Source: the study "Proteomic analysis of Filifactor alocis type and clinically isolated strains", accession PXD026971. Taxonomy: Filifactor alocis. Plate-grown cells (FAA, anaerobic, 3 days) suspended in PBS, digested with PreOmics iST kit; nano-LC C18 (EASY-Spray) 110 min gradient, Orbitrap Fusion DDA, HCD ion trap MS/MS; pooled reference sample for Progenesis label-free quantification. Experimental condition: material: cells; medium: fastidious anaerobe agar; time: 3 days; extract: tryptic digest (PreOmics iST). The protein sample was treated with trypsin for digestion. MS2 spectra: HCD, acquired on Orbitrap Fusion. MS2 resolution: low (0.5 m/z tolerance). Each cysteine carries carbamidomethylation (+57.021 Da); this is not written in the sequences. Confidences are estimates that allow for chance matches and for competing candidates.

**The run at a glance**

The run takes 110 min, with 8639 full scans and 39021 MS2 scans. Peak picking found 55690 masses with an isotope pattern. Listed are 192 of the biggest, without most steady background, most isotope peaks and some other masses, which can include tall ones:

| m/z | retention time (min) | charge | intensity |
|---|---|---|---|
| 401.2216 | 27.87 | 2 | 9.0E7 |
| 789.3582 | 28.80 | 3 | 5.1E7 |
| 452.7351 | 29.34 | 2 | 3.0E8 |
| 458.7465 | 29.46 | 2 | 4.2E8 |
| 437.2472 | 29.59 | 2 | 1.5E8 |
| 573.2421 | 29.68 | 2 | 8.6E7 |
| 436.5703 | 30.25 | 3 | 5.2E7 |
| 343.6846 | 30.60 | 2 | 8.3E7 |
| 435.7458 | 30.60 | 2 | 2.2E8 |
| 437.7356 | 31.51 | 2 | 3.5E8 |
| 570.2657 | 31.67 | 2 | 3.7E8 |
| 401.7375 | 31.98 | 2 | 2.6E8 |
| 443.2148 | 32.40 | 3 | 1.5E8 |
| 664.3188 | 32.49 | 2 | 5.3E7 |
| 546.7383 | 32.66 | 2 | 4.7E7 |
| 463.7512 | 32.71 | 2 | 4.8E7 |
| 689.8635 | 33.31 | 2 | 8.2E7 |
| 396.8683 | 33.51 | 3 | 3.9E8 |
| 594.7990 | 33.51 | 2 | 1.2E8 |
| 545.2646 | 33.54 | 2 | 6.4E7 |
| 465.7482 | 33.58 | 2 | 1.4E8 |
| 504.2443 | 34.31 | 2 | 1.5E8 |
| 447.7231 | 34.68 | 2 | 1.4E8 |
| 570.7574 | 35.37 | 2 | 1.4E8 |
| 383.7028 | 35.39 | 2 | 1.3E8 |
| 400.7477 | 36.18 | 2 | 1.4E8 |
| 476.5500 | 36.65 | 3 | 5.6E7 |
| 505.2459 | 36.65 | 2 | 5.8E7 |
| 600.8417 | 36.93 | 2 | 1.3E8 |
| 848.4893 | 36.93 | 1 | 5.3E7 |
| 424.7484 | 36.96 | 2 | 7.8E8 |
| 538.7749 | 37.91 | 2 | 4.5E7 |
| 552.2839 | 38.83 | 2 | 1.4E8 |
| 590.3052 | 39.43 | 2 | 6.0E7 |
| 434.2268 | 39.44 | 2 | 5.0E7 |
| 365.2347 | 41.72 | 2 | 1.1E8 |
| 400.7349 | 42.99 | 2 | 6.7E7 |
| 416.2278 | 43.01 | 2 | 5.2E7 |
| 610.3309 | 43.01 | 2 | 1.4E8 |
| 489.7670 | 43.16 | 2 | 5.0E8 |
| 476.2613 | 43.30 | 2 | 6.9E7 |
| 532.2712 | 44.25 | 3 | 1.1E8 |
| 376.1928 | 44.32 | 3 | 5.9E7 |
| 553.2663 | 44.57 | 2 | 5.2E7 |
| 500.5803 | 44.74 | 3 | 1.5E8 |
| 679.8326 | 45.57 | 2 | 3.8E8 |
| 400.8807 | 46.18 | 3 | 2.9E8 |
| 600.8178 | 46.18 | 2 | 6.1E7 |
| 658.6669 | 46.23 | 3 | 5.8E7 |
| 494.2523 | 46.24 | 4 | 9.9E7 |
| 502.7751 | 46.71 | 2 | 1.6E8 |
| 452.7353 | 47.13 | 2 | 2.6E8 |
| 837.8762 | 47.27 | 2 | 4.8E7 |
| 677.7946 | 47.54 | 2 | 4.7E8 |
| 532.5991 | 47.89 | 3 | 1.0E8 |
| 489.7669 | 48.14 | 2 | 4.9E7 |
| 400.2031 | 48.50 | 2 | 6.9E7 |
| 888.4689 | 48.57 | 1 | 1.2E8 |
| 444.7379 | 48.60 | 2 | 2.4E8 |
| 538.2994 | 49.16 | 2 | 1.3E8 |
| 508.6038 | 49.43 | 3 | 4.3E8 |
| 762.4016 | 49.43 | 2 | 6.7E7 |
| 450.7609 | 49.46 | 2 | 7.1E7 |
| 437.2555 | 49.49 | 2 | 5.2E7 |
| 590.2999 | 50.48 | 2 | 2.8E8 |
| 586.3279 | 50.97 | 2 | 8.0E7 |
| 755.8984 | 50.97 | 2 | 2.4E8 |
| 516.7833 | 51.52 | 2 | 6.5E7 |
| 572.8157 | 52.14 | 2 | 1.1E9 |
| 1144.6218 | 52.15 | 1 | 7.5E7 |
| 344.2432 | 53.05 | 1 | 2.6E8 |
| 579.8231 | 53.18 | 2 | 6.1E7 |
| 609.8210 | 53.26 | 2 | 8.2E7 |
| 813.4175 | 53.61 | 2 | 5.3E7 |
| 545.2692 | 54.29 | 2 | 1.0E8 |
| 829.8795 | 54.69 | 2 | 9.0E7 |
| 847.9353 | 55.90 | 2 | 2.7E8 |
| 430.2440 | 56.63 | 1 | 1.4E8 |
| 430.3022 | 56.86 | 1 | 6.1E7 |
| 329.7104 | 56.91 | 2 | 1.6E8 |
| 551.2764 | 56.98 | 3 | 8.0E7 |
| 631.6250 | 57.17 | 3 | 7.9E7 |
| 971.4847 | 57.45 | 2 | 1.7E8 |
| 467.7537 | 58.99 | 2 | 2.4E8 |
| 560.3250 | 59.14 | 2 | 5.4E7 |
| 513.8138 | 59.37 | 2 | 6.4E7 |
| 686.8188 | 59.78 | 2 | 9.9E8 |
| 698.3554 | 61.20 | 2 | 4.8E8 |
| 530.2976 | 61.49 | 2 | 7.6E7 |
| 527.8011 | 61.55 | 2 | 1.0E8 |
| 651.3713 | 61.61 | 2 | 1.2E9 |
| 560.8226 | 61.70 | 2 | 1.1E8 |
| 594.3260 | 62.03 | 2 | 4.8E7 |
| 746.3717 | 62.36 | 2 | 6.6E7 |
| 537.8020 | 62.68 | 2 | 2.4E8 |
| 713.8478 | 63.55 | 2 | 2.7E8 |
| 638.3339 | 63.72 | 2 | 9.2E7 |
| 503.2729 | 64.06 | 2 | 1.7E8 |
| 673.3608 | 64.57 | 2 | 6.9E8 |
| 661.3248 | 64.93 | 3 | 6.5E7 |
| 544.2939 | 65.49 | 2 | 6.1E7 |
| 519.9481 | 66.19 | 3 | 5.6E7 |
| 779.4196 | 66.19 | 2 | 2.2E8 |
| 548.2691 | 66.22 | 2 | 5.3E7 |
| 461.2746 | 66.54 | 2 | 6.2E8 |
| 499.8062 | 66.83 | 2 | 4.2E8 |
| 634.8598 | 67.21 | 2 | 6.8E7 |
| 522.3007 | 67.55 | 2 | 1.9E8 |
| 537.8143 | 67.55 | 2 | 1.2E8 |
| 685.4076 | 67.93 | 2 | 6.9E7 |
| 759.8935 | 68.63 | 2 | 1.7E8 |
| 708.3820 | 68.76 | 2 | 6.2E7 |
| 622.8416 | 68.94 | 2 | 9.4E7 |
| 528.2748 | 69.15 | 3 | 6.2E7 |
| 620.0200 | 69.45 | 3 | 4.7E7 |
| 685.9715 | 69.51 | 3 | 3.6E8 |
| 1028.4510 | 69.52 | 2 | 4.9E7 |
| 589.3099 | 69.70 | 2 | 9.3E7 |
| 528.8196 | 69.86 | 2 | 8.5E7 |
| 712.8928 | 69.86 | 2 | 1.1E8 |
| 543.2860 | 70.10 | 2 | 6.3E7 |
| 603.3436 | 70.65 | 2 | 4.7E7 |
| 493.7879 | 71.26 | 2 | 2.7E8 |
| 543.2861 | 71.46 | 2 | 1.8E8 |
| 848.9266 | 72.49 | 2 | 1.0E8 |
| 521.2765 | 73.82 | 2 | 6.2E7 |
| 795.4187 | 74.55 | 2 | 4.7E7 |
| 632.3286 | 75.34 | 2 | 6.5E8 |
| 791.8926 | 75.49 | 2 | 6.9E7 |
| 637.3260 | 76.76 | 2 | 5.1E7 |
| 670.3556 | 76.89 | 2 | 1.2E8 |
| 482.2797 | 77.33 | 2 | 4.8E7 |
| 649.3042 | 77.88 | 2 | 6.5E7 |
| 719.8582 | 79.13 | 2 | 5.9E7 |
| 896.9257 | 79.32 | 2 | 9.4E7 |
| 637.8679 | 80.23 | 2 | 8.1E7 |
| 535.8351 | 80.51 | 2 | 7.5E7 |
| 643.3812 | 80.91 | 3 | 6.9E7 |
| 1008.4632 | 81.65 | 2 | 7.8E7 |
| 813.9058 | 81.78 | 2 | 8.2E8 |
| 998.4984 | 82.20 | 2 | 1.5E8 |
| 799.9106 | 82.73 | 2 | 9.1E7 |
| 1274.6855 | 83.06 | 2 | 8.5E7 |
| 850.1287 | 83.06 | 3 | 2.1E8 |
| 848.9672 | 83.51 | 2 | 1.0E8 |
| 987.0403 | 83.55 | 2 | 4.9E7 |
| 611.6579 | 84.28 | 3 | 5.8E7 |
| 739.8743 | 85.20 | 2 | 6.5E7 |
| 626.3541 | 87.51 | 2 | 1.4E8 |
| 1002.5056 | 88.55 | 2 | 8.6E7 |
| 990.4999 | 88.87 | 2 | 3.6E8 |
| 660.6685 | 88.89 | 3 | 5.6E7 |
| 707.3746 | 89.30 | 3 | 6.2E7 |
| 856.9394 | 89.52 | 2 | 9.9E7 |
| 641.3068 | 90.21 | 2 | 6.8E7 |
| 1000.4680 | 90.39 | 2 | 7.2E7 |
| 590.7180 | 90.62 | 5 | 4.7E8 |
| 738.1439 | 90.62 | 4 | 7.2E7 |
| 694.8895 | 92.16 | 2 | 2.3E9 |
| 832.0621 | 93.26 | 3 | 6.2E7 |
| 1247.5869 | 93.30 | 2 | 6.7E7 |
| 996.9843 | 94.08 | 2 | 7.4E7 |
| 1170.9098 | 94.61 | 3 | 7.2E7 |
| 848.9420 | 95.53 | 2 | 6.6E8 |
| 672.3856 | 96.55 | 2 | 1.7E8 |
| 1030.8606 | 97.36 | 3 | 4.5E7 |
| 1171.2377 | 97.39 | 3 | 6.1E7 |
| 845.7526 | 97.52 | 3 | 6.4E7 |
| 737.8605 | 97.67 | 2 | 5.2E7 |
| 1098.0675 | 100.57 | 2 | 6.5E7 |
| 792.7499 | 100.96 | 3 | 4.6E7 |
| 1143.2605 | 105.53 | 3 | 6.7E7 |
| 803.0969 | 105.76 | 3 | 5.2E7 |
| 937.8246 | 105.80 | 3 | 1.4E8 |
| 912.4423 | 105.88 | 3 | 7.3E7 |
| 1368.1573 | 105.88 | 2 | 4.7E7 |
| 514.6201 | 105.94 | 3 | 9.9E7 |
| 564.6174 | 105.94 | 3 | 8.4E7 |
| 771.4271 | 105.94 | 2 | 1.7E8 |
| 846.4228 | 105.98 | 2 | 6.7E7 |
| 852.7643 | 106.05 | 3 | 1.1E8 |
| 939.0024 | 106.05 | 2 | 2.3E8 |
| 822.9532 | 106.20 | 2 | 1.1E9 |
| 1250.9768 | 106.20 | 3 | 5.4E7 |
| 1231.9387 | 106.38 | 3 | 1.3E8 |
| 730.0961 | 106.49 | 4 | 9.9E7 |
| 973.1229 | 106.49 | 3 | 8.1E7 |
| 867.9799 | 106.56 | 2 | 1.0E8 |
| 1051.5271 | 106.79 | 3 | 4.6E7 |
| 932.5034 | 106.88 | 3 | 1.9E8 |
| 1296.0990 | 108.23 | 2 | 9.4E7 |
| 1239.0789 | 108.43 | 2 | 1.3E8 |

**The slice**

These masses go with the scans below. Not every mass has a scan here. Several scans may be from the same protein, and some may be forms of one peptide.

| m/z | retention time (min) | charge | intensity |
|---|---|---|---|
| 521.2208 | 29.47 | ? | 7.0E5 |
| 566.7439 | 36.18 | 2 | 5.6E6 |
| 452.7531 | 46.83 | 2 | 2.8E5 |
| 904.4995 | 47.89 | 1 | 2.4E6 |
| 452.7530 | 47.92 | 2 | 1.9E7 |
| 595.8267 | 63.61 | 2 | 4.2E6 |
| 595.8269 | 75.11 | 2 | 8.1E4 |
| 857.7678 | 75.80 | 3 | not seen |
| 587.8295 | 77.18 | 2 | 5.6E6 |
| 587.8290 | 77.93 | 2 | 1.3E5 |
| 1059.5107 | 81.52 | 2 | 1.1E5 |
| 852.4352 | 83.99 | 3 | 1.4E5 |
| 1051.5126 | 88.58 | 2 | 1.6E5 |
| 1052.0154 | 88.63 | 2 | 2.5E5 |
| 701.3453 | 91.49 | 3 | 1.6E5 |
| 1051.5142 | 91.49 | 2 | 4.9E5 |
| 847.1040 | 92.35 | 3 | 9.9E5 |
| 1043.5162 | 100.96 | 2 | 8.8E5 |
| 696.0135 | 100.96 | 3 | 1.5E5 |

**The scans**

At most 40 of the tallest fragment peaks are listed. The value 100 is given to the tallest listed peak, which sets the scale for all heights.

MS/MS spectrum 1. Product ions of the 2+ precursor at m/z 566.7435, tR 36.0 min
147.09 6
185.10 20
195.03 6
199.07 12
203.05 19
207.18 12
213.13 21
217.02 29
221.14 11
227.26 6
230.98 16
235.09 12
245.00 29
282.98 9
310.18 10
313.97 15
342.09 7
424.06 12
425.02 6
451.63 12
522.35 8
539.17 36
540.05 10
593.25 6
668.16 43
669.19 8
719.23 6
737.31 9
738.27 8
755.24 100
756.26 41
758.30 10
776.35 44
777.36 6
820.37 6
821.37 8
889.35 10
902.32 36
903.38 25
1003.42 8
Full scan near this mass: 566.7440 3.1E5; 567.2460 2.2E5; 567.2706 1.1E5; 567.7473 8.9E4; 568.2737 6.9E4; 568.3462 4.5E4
Ions assigned: 147.09 [y1], 203.05 [a2], 213.13 [b2-H2O], 230.98 [b2], 310.18 [y2], 424.06 [y3], 451.63 [y7++], 539.17 [y4], 540.05 [y4 isotope], 668.16 [y5], 669.19 [y5 isotope], 737.31 [y6-H2O], 755.24 [y6], 756.26 [y6 isotope], 902.32 [y7], 903.38 [y7 isotope], 1003.42 [y8]
Interpretation: ETFSEDNYK - high

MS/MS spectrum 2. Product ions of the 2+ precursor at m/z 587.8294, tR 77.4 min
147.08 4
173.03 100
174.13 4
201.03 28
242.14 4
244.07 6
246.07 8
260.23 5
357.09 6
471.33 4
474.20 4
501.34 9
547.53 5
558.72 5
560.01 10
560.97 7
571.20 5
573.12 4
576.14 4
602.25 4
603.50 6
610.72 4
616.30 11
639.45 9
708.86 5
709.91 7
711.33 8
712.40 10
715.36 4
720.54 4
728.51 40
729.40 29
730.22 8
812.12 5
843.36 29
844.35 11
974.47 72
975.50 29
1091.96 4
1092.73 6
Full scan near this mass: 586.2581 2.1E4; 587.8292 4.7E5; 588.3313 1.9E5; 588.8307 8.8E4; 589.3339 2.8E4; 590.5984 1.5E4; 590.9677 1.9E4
Ions assigned: 147.08 [y1], 173.03 [a2], 201.03 [b2], 242.14 [y2-H2O], 260.23 [y2], 501.34 [y4], 616.30 [y5], 711.33 [y6-H2O], 712.40 [y6-NH3], 729.40 [y6], 730.22 [y6 isotope], 843.36 [y7], 844.35 [y7 isotope], 974.47 [y8], 975.50 [y8 isotope]
Interpretation: TVMNLDQILK - high

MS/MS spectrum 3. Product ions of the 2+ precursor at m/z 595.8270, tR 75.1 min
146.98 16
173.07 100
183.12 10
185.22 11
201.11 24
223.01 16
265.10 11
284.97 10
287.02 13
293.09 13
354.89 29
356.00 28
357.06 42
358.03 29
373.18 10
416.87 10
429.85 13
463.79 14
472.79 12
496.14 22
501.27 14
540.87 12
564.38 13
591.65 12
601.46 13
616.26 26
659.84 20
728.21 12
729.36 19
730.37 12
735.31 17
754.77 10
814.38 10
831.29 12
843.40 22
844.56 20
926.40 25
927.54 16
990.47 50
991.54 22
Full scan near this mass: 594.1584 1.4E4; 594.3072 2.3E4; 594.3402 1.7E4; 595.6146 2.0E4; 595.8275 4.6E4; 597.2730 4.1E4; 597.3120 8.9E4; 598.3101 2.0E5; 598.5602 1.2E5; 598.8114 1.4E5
Compared with scan 2, this peptide measures about 16.00 Da heavier. Shared peaks include that scan's b2, y1, y4, y5, y6 and y7. Moved by the same mass: that scan's y8 to 990.47.
Ions assigned: 146.98 [y1], 173.07 [a2], 183.12 [b2-H2O], 201.11 [b2], 373.18 [y3], 501.27 [y4], 616.26 [y5], 729.36 [y6], 843.40 [y7], 990.47 [y8], 991.54 [y8 isotope]
Interpretation: TVM[Oxidation]NLDQILK - high

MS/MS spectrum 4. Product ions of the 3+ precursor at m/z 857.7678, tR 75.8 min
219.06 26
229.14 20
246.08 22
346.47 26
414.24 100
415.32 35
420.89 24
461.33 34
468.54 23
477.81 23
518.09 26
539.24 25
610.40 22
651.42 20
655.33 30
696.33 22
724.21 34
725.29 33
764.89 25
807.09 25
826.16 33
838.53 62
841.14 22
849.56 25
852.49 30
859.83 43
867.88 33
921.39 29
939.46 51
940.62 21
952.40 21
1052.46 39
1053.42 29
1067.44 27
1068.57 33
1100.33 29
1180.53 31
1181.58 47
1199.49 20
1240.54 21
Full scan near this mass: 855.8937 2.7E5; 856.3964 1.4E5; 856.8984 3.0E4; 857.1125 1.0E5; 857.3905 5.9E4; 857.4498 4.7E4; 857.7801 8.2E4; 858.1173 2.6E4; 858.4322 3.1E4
Ions assigned: 229.14 [y2-NH3], 246.08 [y2], 414.24 [y4], 415.32 [y4 isotope], 655.33 [b12++], 696.33 [y11++], 724.21 [y6], 838.53 [b8], 867.88 [b15++ or y14++], 921.39 [b9-H2O], 939.46 [b9], 940.62 [b9 isotope], 952.40 [y8], 1052.46 [b10], 1053.42 [b10 isotope], 1180.53 [b11]
Interpretation: VPTRAEAITLQEYM[Oxidation]DLYM[Oxidation]PAVK - high

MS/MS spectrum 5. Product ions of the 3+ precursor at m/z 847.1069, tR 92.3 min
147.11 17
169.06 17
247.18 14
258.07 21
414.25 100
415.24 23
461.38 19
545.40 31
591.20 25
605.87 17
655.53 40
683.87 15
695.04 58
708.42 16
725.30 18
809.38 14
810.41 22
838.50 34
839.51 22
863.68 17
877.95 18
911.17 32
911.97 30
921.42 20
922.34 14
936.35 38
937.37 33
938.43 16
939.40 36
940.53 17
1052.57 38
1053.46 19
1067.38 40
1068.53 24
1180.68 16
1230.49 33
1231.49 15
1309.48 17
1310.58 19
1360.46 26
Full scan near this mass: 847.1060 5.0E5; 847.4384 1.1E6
Relative to scan 4, the neutral mass is about 31.98 Da lighter. The peaks in common include scan 4's b8, b9, b10, b11, b12++ and y4.
Ions assigned: 147.11 [y1], 169.06 [a2], 414.25 [y4], 415.24 [y4 isotope], 545.40 [y5], 591.20 [b11++], 655.53 [b12++], 708.42 [y6], 725.30 [b7], 810.41 [a8], 838.50 [b8], 839.51 [b8 isotope], 921.42 [b9-H2O], 922.34 [b9-H2O isotope], 936.35 [y8], 939.40 [b9], 940.53 [b9 isotope], 1052.57 [b10], 1053.46 [b10 isotope], 1067.38 [y9], 1068.53 [y9 isotope], 1180.68 [b11], 1230.49 [y10], 1231.49 [y10 isotope], 1309.48 [b12]
Interpretation: VPTRAEAITLQEYMDLYMPAVK - high

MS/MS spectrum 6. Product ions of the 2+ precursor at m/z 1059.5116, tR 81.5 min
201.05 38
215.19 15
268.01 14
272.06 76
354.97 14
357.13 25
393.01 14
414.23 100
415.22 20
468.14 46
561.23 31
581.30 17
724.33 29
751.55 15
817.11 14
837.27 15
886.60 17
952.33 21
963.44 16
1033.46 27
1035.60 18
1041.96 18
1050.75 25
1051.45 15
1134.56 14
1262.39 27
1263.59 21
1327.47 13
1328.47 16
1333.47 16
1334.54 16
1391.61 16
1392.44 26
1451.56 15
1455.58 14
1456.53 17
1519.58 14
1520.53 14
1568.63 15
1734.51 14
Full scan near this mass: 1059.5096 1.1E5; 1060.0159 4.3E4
Against scan 4, this peptide measures about 453.27 Da lighter. Shared peaks include scan 4's y4, y6 and y8.
Ions assigned: 201.05 [b2], 272.06 [b3], 357.13 [a4], 414.23 [y4], 415.22 [y4 isotope], 468.14 [b5-H2O], 561.23 [y5], 581.30 [b6-H2O], 724.33 [y6], 817.11 [y13++], 837.27 [y7], 952.33 [y8], 1050.75 [precursor-H2O++], 1051.45 [precursor-NH3++], 1262.39 [y10], 1263.59 [y10 isotope], 1391.61 [y11], 1519.58 [y12], 1520.53 [y12 isotope]
Interpretation: AEAITLQEYM[Oxidation]DLYM[Oxidation]PAVK - high

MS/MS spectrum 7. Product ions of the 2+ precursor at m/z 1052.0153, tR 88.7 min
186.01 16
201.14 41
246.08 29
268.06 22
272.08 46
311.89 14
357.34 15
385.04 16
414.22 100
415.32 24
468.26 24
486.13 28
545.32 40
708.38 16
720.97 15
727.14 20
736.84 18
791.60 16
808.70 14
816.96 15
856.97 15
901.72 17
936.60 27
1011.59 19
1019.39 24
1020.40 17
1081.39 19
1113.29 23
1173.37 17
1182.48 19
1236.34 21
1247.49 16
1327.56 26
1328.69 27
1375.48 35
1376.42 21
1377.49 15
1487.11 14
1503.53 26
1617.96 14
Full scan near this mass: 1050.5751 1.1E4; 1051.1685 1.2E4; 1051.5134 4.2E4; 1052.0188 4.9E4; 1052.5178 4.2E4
Ions assigned: 201.14 [b2], 246.08 [y2], 272.08 [b3], 385.04 [b4], 414.22 [y4], 415.32 [y4 isotope], 468.26 [b5-H2O], 486.13 [b5], 545.32 [y5], 708.38 [y6], 727.14 [b7], 808.70 [y13++], 936.60 [y8], 1019.39 [b9], 1020.40 [b9 isotope], 1375.48 [y11], 1376.42 [y11 isotope], 1503.53 [y12]
Interpretation: AEAITLQEYM[Oxidation]DLYMPAVK at M+1 - high

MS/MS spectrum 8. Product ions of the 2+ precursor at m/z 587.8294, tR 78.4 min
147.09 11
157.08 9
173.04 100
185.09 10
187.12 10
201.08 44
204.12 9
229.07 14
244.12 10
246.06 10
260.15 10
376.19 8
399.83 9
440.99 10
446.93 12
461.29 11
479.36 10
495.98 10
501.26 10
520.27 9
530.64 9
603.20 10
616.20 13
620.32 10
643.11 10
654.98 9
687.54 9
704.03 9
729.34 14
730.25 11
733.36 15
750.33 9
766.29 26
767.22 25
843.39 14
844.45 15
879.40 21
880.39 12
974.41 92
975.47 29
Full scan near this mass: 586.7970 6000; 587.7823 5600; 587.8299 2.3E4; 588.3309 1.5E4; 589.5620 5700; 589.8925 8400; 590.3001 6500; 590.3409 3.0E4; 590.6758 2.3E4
Same precursor as scan 2. The peaks in common include scan 2's b2, y1, y2, y4, y5, y6, y7 and y8.
Ions assigned: 147.09 [y1], 173.04 [a2], 201.08 [b2], 260.15 [y2], 501.26 [y4], 616.20 [y5], 729.34 [y6], 843.39 [y7], 974.41 [y8], 975.47 [y8 isotope]
Interpretation: TVMNLDQILK - high

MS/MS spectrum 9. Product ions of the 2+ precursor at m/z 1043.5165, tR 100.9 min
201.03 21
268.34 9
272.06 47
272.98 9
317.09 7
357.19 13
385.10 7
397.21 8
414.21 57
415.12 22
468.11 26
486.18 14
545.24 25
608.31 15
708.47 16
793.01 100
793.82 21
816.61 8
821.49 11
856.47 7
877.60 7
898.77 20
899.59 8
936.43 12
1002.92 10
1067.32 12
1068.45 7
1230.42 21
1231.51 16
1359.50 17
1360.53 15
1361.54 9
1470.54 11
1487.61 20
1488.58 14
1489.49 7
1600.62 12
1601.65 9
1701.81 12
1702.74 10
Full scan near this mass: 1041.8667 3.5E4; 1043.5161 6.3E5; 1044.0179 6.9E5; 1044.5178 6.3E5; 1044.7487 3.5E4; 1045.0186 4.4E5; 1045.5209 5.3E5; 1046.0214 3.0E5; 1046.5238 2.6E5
Against scan 6, the neutral mass is about 31.99 Da lighter. Shared peaks include that scan's b2, b3 and y4. Shifted by that mass: scan 6's y10 to 1230.42, y11 to 1359.50, y12 to 1487.61.
Ions assigned: 201.03 [b2], 272.06 [b3], 317.09 [y3], 357.19 [a4], 385.10 [b4], 397.21 [y4-NH3], 414.21 [y4], 415.12 [y4 isotope], 468.11 [b5-H2O], 486.18 [b5], 545.24 [y5], 708.47 [y6], 821.49 [y7], 856.47 [b8], 936.43 [y8], 1067.32 [y9], 1068.45 [y9 isotope], 1230.42 [y10], 1231.51 [y10 isotope], 1359.50 [y11], 1470.54 [y12-NH3], 1487.61 [y12], 1488.58 [y12 isotope], 1600.62 [y13], 1601.65 [y13 isotope], 1701.81 [y14], 1702.74 [y14 isotope]
Interpretation: AEAITLQEYMDLYMPAVK - high

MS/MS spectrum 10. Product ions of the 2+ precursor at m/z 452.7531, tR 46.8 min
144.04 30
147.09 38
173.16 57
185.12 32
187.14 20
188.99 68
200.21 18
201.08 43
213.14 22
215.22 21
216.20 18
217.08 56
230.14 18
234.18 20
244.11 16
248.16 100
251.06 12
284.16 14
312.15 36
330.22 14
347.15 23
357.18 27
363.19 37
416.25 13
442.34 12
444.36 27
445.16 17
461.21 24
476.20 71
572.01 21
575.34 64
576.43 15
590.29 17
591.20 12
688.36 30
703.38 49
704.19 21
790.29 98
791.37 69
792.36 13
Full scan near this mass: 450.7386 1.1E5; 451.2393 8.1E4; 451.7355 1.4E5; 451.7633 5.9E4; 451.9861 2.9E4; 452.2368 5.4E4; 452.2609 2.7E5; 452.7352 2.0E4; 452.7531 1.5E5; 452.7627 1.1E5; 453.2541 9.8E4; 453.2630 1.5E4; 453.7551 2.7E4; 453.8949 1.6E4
Ions assigned: 147.09 [y1], 188.99 [a2], 217.08 [b2], 230.14 [y2-H2O], 248.16 [y2], 312.15 [b3-H2O], 330.22 [b3], 363.19 [y3], 476.20 [y4], 575.34 [y5], 576.43 [y5 isotope], 688.36 [y6]
Interpretation: DTIVLDTK - high

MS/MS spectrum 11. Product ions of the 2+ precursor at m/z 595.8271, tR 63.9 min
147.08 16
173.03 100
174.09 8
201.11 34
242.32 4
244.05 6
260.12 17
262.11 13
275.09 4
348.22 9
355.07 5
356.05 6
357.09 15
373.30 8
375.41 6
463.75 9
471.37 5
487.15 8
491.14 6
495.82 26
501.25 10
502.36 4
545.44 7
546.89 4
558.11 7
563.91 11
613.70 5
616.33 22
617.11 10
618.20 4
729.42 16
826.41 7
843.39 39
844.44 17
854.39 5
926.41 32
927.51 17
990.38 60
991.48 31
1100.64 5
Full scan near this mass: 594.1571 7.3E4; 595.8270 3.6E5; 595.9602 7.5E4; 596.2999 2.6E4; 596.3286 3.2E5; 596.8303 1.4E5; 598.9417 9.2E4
The same precursor as scan 3, but 11 min earlier. Shared peaks include that scan's b2, y1, y3, y4, y5, y6, y7 and y8.
Ions assigned: 147.08 [y1], 173.03 [a2], 201.11 [b2], 260.12 [y2], 348.22 [b3], 373.30 [y3], 495.82 [y8++], 501.25 [y4], 502.36 [y4 isotope], 545.44 [y9++], 558.11 [b5-NH3], 616.33 [y5], 729.42 [y6], 826.41 [y7-NH3], 843.39 [y7], 844.44 [y7 isotope], 990.38 [y8], 991.48 [y8 isotope]
Interpretation: TVM[Oxidation]NLDQILK - high

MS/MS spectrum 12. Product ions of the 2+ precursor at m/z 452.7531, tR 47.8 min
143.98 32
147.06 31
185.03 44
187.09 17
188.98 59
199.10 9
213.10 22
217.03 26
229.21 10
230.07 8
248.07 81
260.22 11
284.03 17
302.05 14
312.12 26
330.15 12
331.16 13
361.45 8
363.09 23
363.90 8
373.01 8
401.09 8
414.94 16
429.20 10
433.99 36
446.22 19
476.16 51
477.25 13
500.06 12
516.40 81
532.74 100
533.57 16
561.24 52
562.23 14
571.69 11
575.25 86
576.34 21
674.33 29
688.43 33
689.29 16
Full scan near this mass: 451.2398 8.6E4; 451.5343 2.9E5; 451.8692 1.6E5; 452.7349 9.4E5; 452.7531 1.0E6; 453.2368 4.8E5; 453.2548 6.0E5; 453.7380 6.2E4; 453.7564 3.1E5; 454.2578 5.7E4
The same precursor as scan 10. The peaks in common include scan 10's b2, b3, y1, y2, y3, y4, y5 and y6.
Ions assigned: 147.06 [y1], 188.98 [a2], 217.03 [b2], 248.07 [y2], 302.05 [a3], 312.12 [b3-H2O], 330.15 [b3], 363.09 [y3], 401.09 [a4], 429.20 [b4], 476.16 [y4], 477.25 [y4 isotope], 575.25 [y5], 576.34 [y5 isotope], 688.43 [y6], 689.29 [y6 isotope]
Interpretation: DTIVLDTK - high

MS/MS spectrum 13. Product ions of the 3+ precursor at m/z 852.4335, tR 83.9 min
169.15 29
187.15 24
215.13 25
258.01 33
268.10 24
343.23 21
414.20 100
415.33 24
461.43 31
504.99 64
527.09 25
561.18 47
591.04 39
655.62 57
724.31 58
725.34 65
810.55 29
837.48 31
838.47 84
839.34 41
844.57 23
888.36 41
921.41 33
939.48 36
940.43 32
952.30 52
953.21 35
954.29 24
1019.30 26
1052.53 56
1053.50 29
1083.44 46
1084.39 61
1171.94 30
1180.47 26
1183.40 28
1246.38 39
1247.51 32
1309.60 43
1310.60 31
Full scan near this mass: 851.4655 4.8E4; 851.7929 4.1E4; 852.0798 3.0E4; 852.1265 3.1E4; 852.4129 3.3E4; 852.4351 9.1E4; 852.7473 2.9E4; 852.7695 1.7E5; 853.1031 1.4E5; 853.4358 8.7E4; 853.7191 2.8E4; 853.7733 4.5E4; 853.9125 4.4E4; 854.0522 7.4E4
Compared with scan 4, the neutral mass is about 16.00 Da lighter. The peaks in common include scan 4's b8, b9, b10, b12++, y4, y6 and y8.
Ions assigned: 169.15 [a2], 414.20 [y4], 415.33 [y4 isotope], 527.09 [b10++], 561.18 [y5], 591.04 [b11++], 655.62 [b12++], 724.31 [y6], 725.34 [b7], 837.48 [y7], 838.47 [b8], 839.34 [b8 isotope], 921.41 [b9-H2O], 939.48 [b9], 952.30 [y8], 953.21 [y8 isotope], 1052.53 [b10], 1053.50 [b10 isotope], 1083.44 [y9], 1180.47 [y20++ or b11], 1246.38 [y10], 1247.51 [y10 isotope], 1309.60 [b12], 1310.60 [b12 isotope]
Interpretation: VPTRAEAITLQEYMDLYM[Oxidation]PAVK - high

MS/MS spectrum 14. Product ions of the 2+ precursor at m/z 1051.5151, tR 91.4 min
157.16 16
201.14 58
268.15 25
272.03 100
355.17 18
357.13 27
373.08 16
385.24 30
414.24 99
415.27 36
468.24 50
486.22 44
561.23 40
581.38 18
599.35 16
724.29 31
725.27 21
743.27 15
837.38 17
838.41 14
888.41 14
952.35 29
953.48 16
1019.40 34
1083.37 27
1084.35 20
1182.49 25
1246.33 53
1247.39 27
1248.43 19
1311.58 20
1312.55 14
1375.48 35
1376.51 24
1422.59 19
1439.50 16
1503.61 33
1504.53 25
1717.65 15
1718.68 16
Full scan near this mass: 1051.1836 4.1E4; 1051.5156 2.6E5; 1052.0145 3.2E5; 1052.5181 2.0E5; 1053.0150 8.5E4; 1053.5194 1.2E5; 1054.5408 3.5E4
Compared with scan 6, this peptide measures about 15.99 Da lighter. The peaks in common include scan 6's b2, b3, y4, y5, y6, y7 and y8. Moved by the same mass: that scan's y10 to 1246.33, y11 to 1375.48, y12 to 1503.61.
Ions assigned: 201.14 [b2], 272.03 [b3], 357.13 [a4], 385.24 [b4], 414.24 [y4], 415.27 [y4 isotope], 468.24 [b5-H2O], 486.22 [b5], 561.23 [y5], 581.38 [b6-H2O], 599.35 [b6], 724.29 [y6], 743.27 [y12-H2O++], 837.38 [y7], 952.35 [y8], 953.48 [y8 isotope], 1019.40 [b9], 1083.37 [y9], 1084.35 [y9 isotope], 1246.33 [y10], 1247.39 [y10 isotope], 1375.48 [y11], 1376.51 [y11 isotope], 1503.61 [y12], 1504.53 [y12 isotope], 1717.65 [y14], 1718.68 [y14 isotope]
Interpretation: AEAITLQEYMDLYM[Oxidation]PAVK - high

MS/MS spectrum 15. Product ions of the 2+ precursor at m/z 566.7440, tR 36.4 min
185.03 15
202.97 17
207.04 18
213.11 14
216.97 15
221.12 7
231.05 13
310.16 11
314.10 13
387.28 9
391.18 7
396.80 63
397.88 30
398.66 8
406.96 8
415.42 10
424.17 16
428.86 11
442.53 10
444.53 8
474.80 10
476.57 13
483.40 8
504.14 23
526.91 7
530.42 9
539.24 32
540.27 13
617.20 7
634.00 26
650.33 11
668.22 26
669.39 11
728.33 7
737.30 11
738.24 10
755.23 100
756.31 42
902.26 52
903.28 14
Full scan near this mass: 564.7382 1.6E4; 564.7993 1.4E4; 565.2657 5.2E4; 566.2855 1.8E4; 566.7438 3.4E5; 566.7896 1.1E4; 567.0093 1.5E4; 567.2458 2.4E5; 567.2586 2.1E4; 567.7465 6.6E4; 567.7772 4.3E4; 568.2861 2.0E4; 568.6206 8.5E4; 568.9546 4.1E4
The same precursor as scan 1 and at about the same time. The peaks in common include scan 1's b2, y2, y3, y4, y5, y6 and y7.
Ions assigned: 202.97 [a2], 213.11 [b2-H2O], 231.05 [b2], 310.16 [y2], 424.17 [y3], 539.24 [y4], 540.27 [y4 isotope], 668.22 [y5], 669.39 [y5 isotope], 737.30 [y6-H2O], 755.23 [y6], 756.31 [y6 isotope], 902.26 [y7], 903.28 [y7 isotope]
Interpretation: ETFSEDNYK - high

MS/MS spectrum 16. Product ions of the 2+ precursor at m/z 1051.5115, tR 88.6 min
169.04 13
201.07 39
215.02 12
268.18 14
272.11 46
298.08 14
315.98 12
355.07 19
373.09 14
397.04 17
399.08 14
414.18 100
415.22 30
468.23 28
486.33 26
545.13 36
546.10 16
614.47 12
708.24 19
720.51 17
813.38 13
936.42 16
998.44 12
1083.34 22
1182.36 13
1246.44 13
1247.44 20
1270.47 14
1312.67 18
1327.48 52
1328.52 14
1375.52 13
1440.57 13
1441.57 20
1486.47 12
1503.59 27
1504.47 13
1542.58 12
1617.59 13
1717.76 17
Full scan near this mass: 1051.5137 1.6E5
Same precursor as scan 14, but 3 min earlier. A modification may sit on another residue here, which would move the fragments between the two sites. Recurring here: that scan's b3, b5, y4, y9, y10, y11, y12 and y14.
Ions assigned: 201.07 [b2], 272.11 [b3], 397.04 [y4-NH3], 414.18 [y4], 415.22 [y4 isotope], 468.23 [b5-H2O], 486.33 [b5], 545.13 [y5], 546.10 [y5 isotope], 708.24 [y6], 936.42 [y8], 1083.34 [y9], 1246.44 [y10], 1375.52 [y11], 1486.47 [y12-NH3], 1503.59 [y12], 1504.47 [y12 isotope], 1717.76 [y14]
Interpretation: AEAITLQEYM[Oxidation]DLYMPAVK - high

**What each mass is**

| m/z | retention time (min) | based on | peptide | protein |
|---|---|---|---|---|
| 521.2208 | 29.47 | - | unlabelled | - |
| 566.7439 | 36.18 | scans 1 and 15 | ETFSEDNYK | Copper amine oxidase-like N-terminal domain-containing protein (D6GU53) |
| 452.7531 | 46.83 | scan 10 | DTIVLDTK | Copper amine oxidase-like N-terminal domain-containing protein (D6GU53) |
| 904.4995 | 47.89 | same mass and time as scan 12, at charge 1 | DTIVLDTK | Copper amine oxidase-like N-terminal domain-containing protein (D6GU53) |
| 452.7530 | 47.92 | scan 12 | DTIVLDTK | Copper amine oxidase-like N-terminal domain-containing protein (D6GU53) |
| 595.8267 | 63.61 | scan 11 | TVM[Oxidation]NLDQILK | Copper amine oxidase-like N-terminal domain-containing protein (D6GU53) |
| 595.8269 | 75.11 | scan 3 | TVM[Oxidation]NLDQILK | Copper amine oxidase-like N-terminal domain-containing protein (D6GU53) |
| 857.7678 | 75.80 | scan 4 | VPTRAEAITLQEYM[Oxidation]DLYM[Oxidation]PAVK | Copper amine oxidase-like N-terminal domain-containing protein (D6GU53) |
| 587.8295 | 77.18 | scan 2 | TVMNLDQILK | Copper amine oxidase-like N-terminal domain-containing protein (D6GU53) |
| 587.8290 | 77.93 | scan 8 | TVMNLDQILK | Copper amine oxidase-like N-terminal domain-containing protein (D6GU53) |
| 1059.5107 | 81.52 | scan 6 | AEAITLQEYM[Oxidation]DLYM[Oxidation]PAVK | Copper amine oxidase-like N-terminal domain-containing protein (D6GU53) |
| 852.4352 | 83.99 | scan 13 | VPTRAEAITLQEYMDLYM[Oxidation]PAVK | Copper amine oxidase-like N-terminal domain-containing protein (D6GU53) |
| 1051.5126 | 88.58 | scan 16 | AEAITLQEYM[Oxidation]DLYMPAVK | Copper amine oxidase-like N-terminal domain-containing protein (D6GU53) |
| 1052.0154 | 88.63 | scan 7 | AEAITLQEYM[Oxidation]DLYMPAVK at M+1 | Copper amine oxidase-like N-terminal domain-containing protein (D6GU53) |
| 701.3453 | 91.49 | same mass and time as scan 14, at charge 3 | AEAITLQEYMDLYM[Oxidation]PAVK | Copper amine oxidase-like N-terminal domain-containing protein (D6GU53) |
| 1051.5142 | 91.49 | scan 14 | AEAITLQEYMDLYM[Oxidation]PAVK | Copper amine oxidase-like N-terminal domain-containing protein (D6GU53) |
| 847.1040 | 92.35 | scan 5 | VPTRAEAITLQEYMDLYMPAVK | Copper amine oxidase-like N-terminal domain-containing protein (D6GU53) |
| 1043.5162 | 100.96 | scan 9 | AEAITLQEYMDLYMPAVK | Copper amine oxidase-like N-terminal domain-containing protein (D6GU53) |
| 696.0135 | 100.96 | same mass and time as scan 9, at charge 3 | AEAITLQEYMDLYMPAVK | Copper amine oxidase-like N-terminal domain-containing protein (D6GU53) |

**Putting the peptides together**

- Scans 1, 2, 3, 4, 5, 6, 7, 8, 9, 10, 11, 12, 13, 14, 15 and 16: 5 peptides of Copper amine oxidase-like N-terminal domain-containing protein (HMPREF0389_01643, D6GU53). These scans cover residues 235-244, 293-301 and 336-365 of its 467 residues.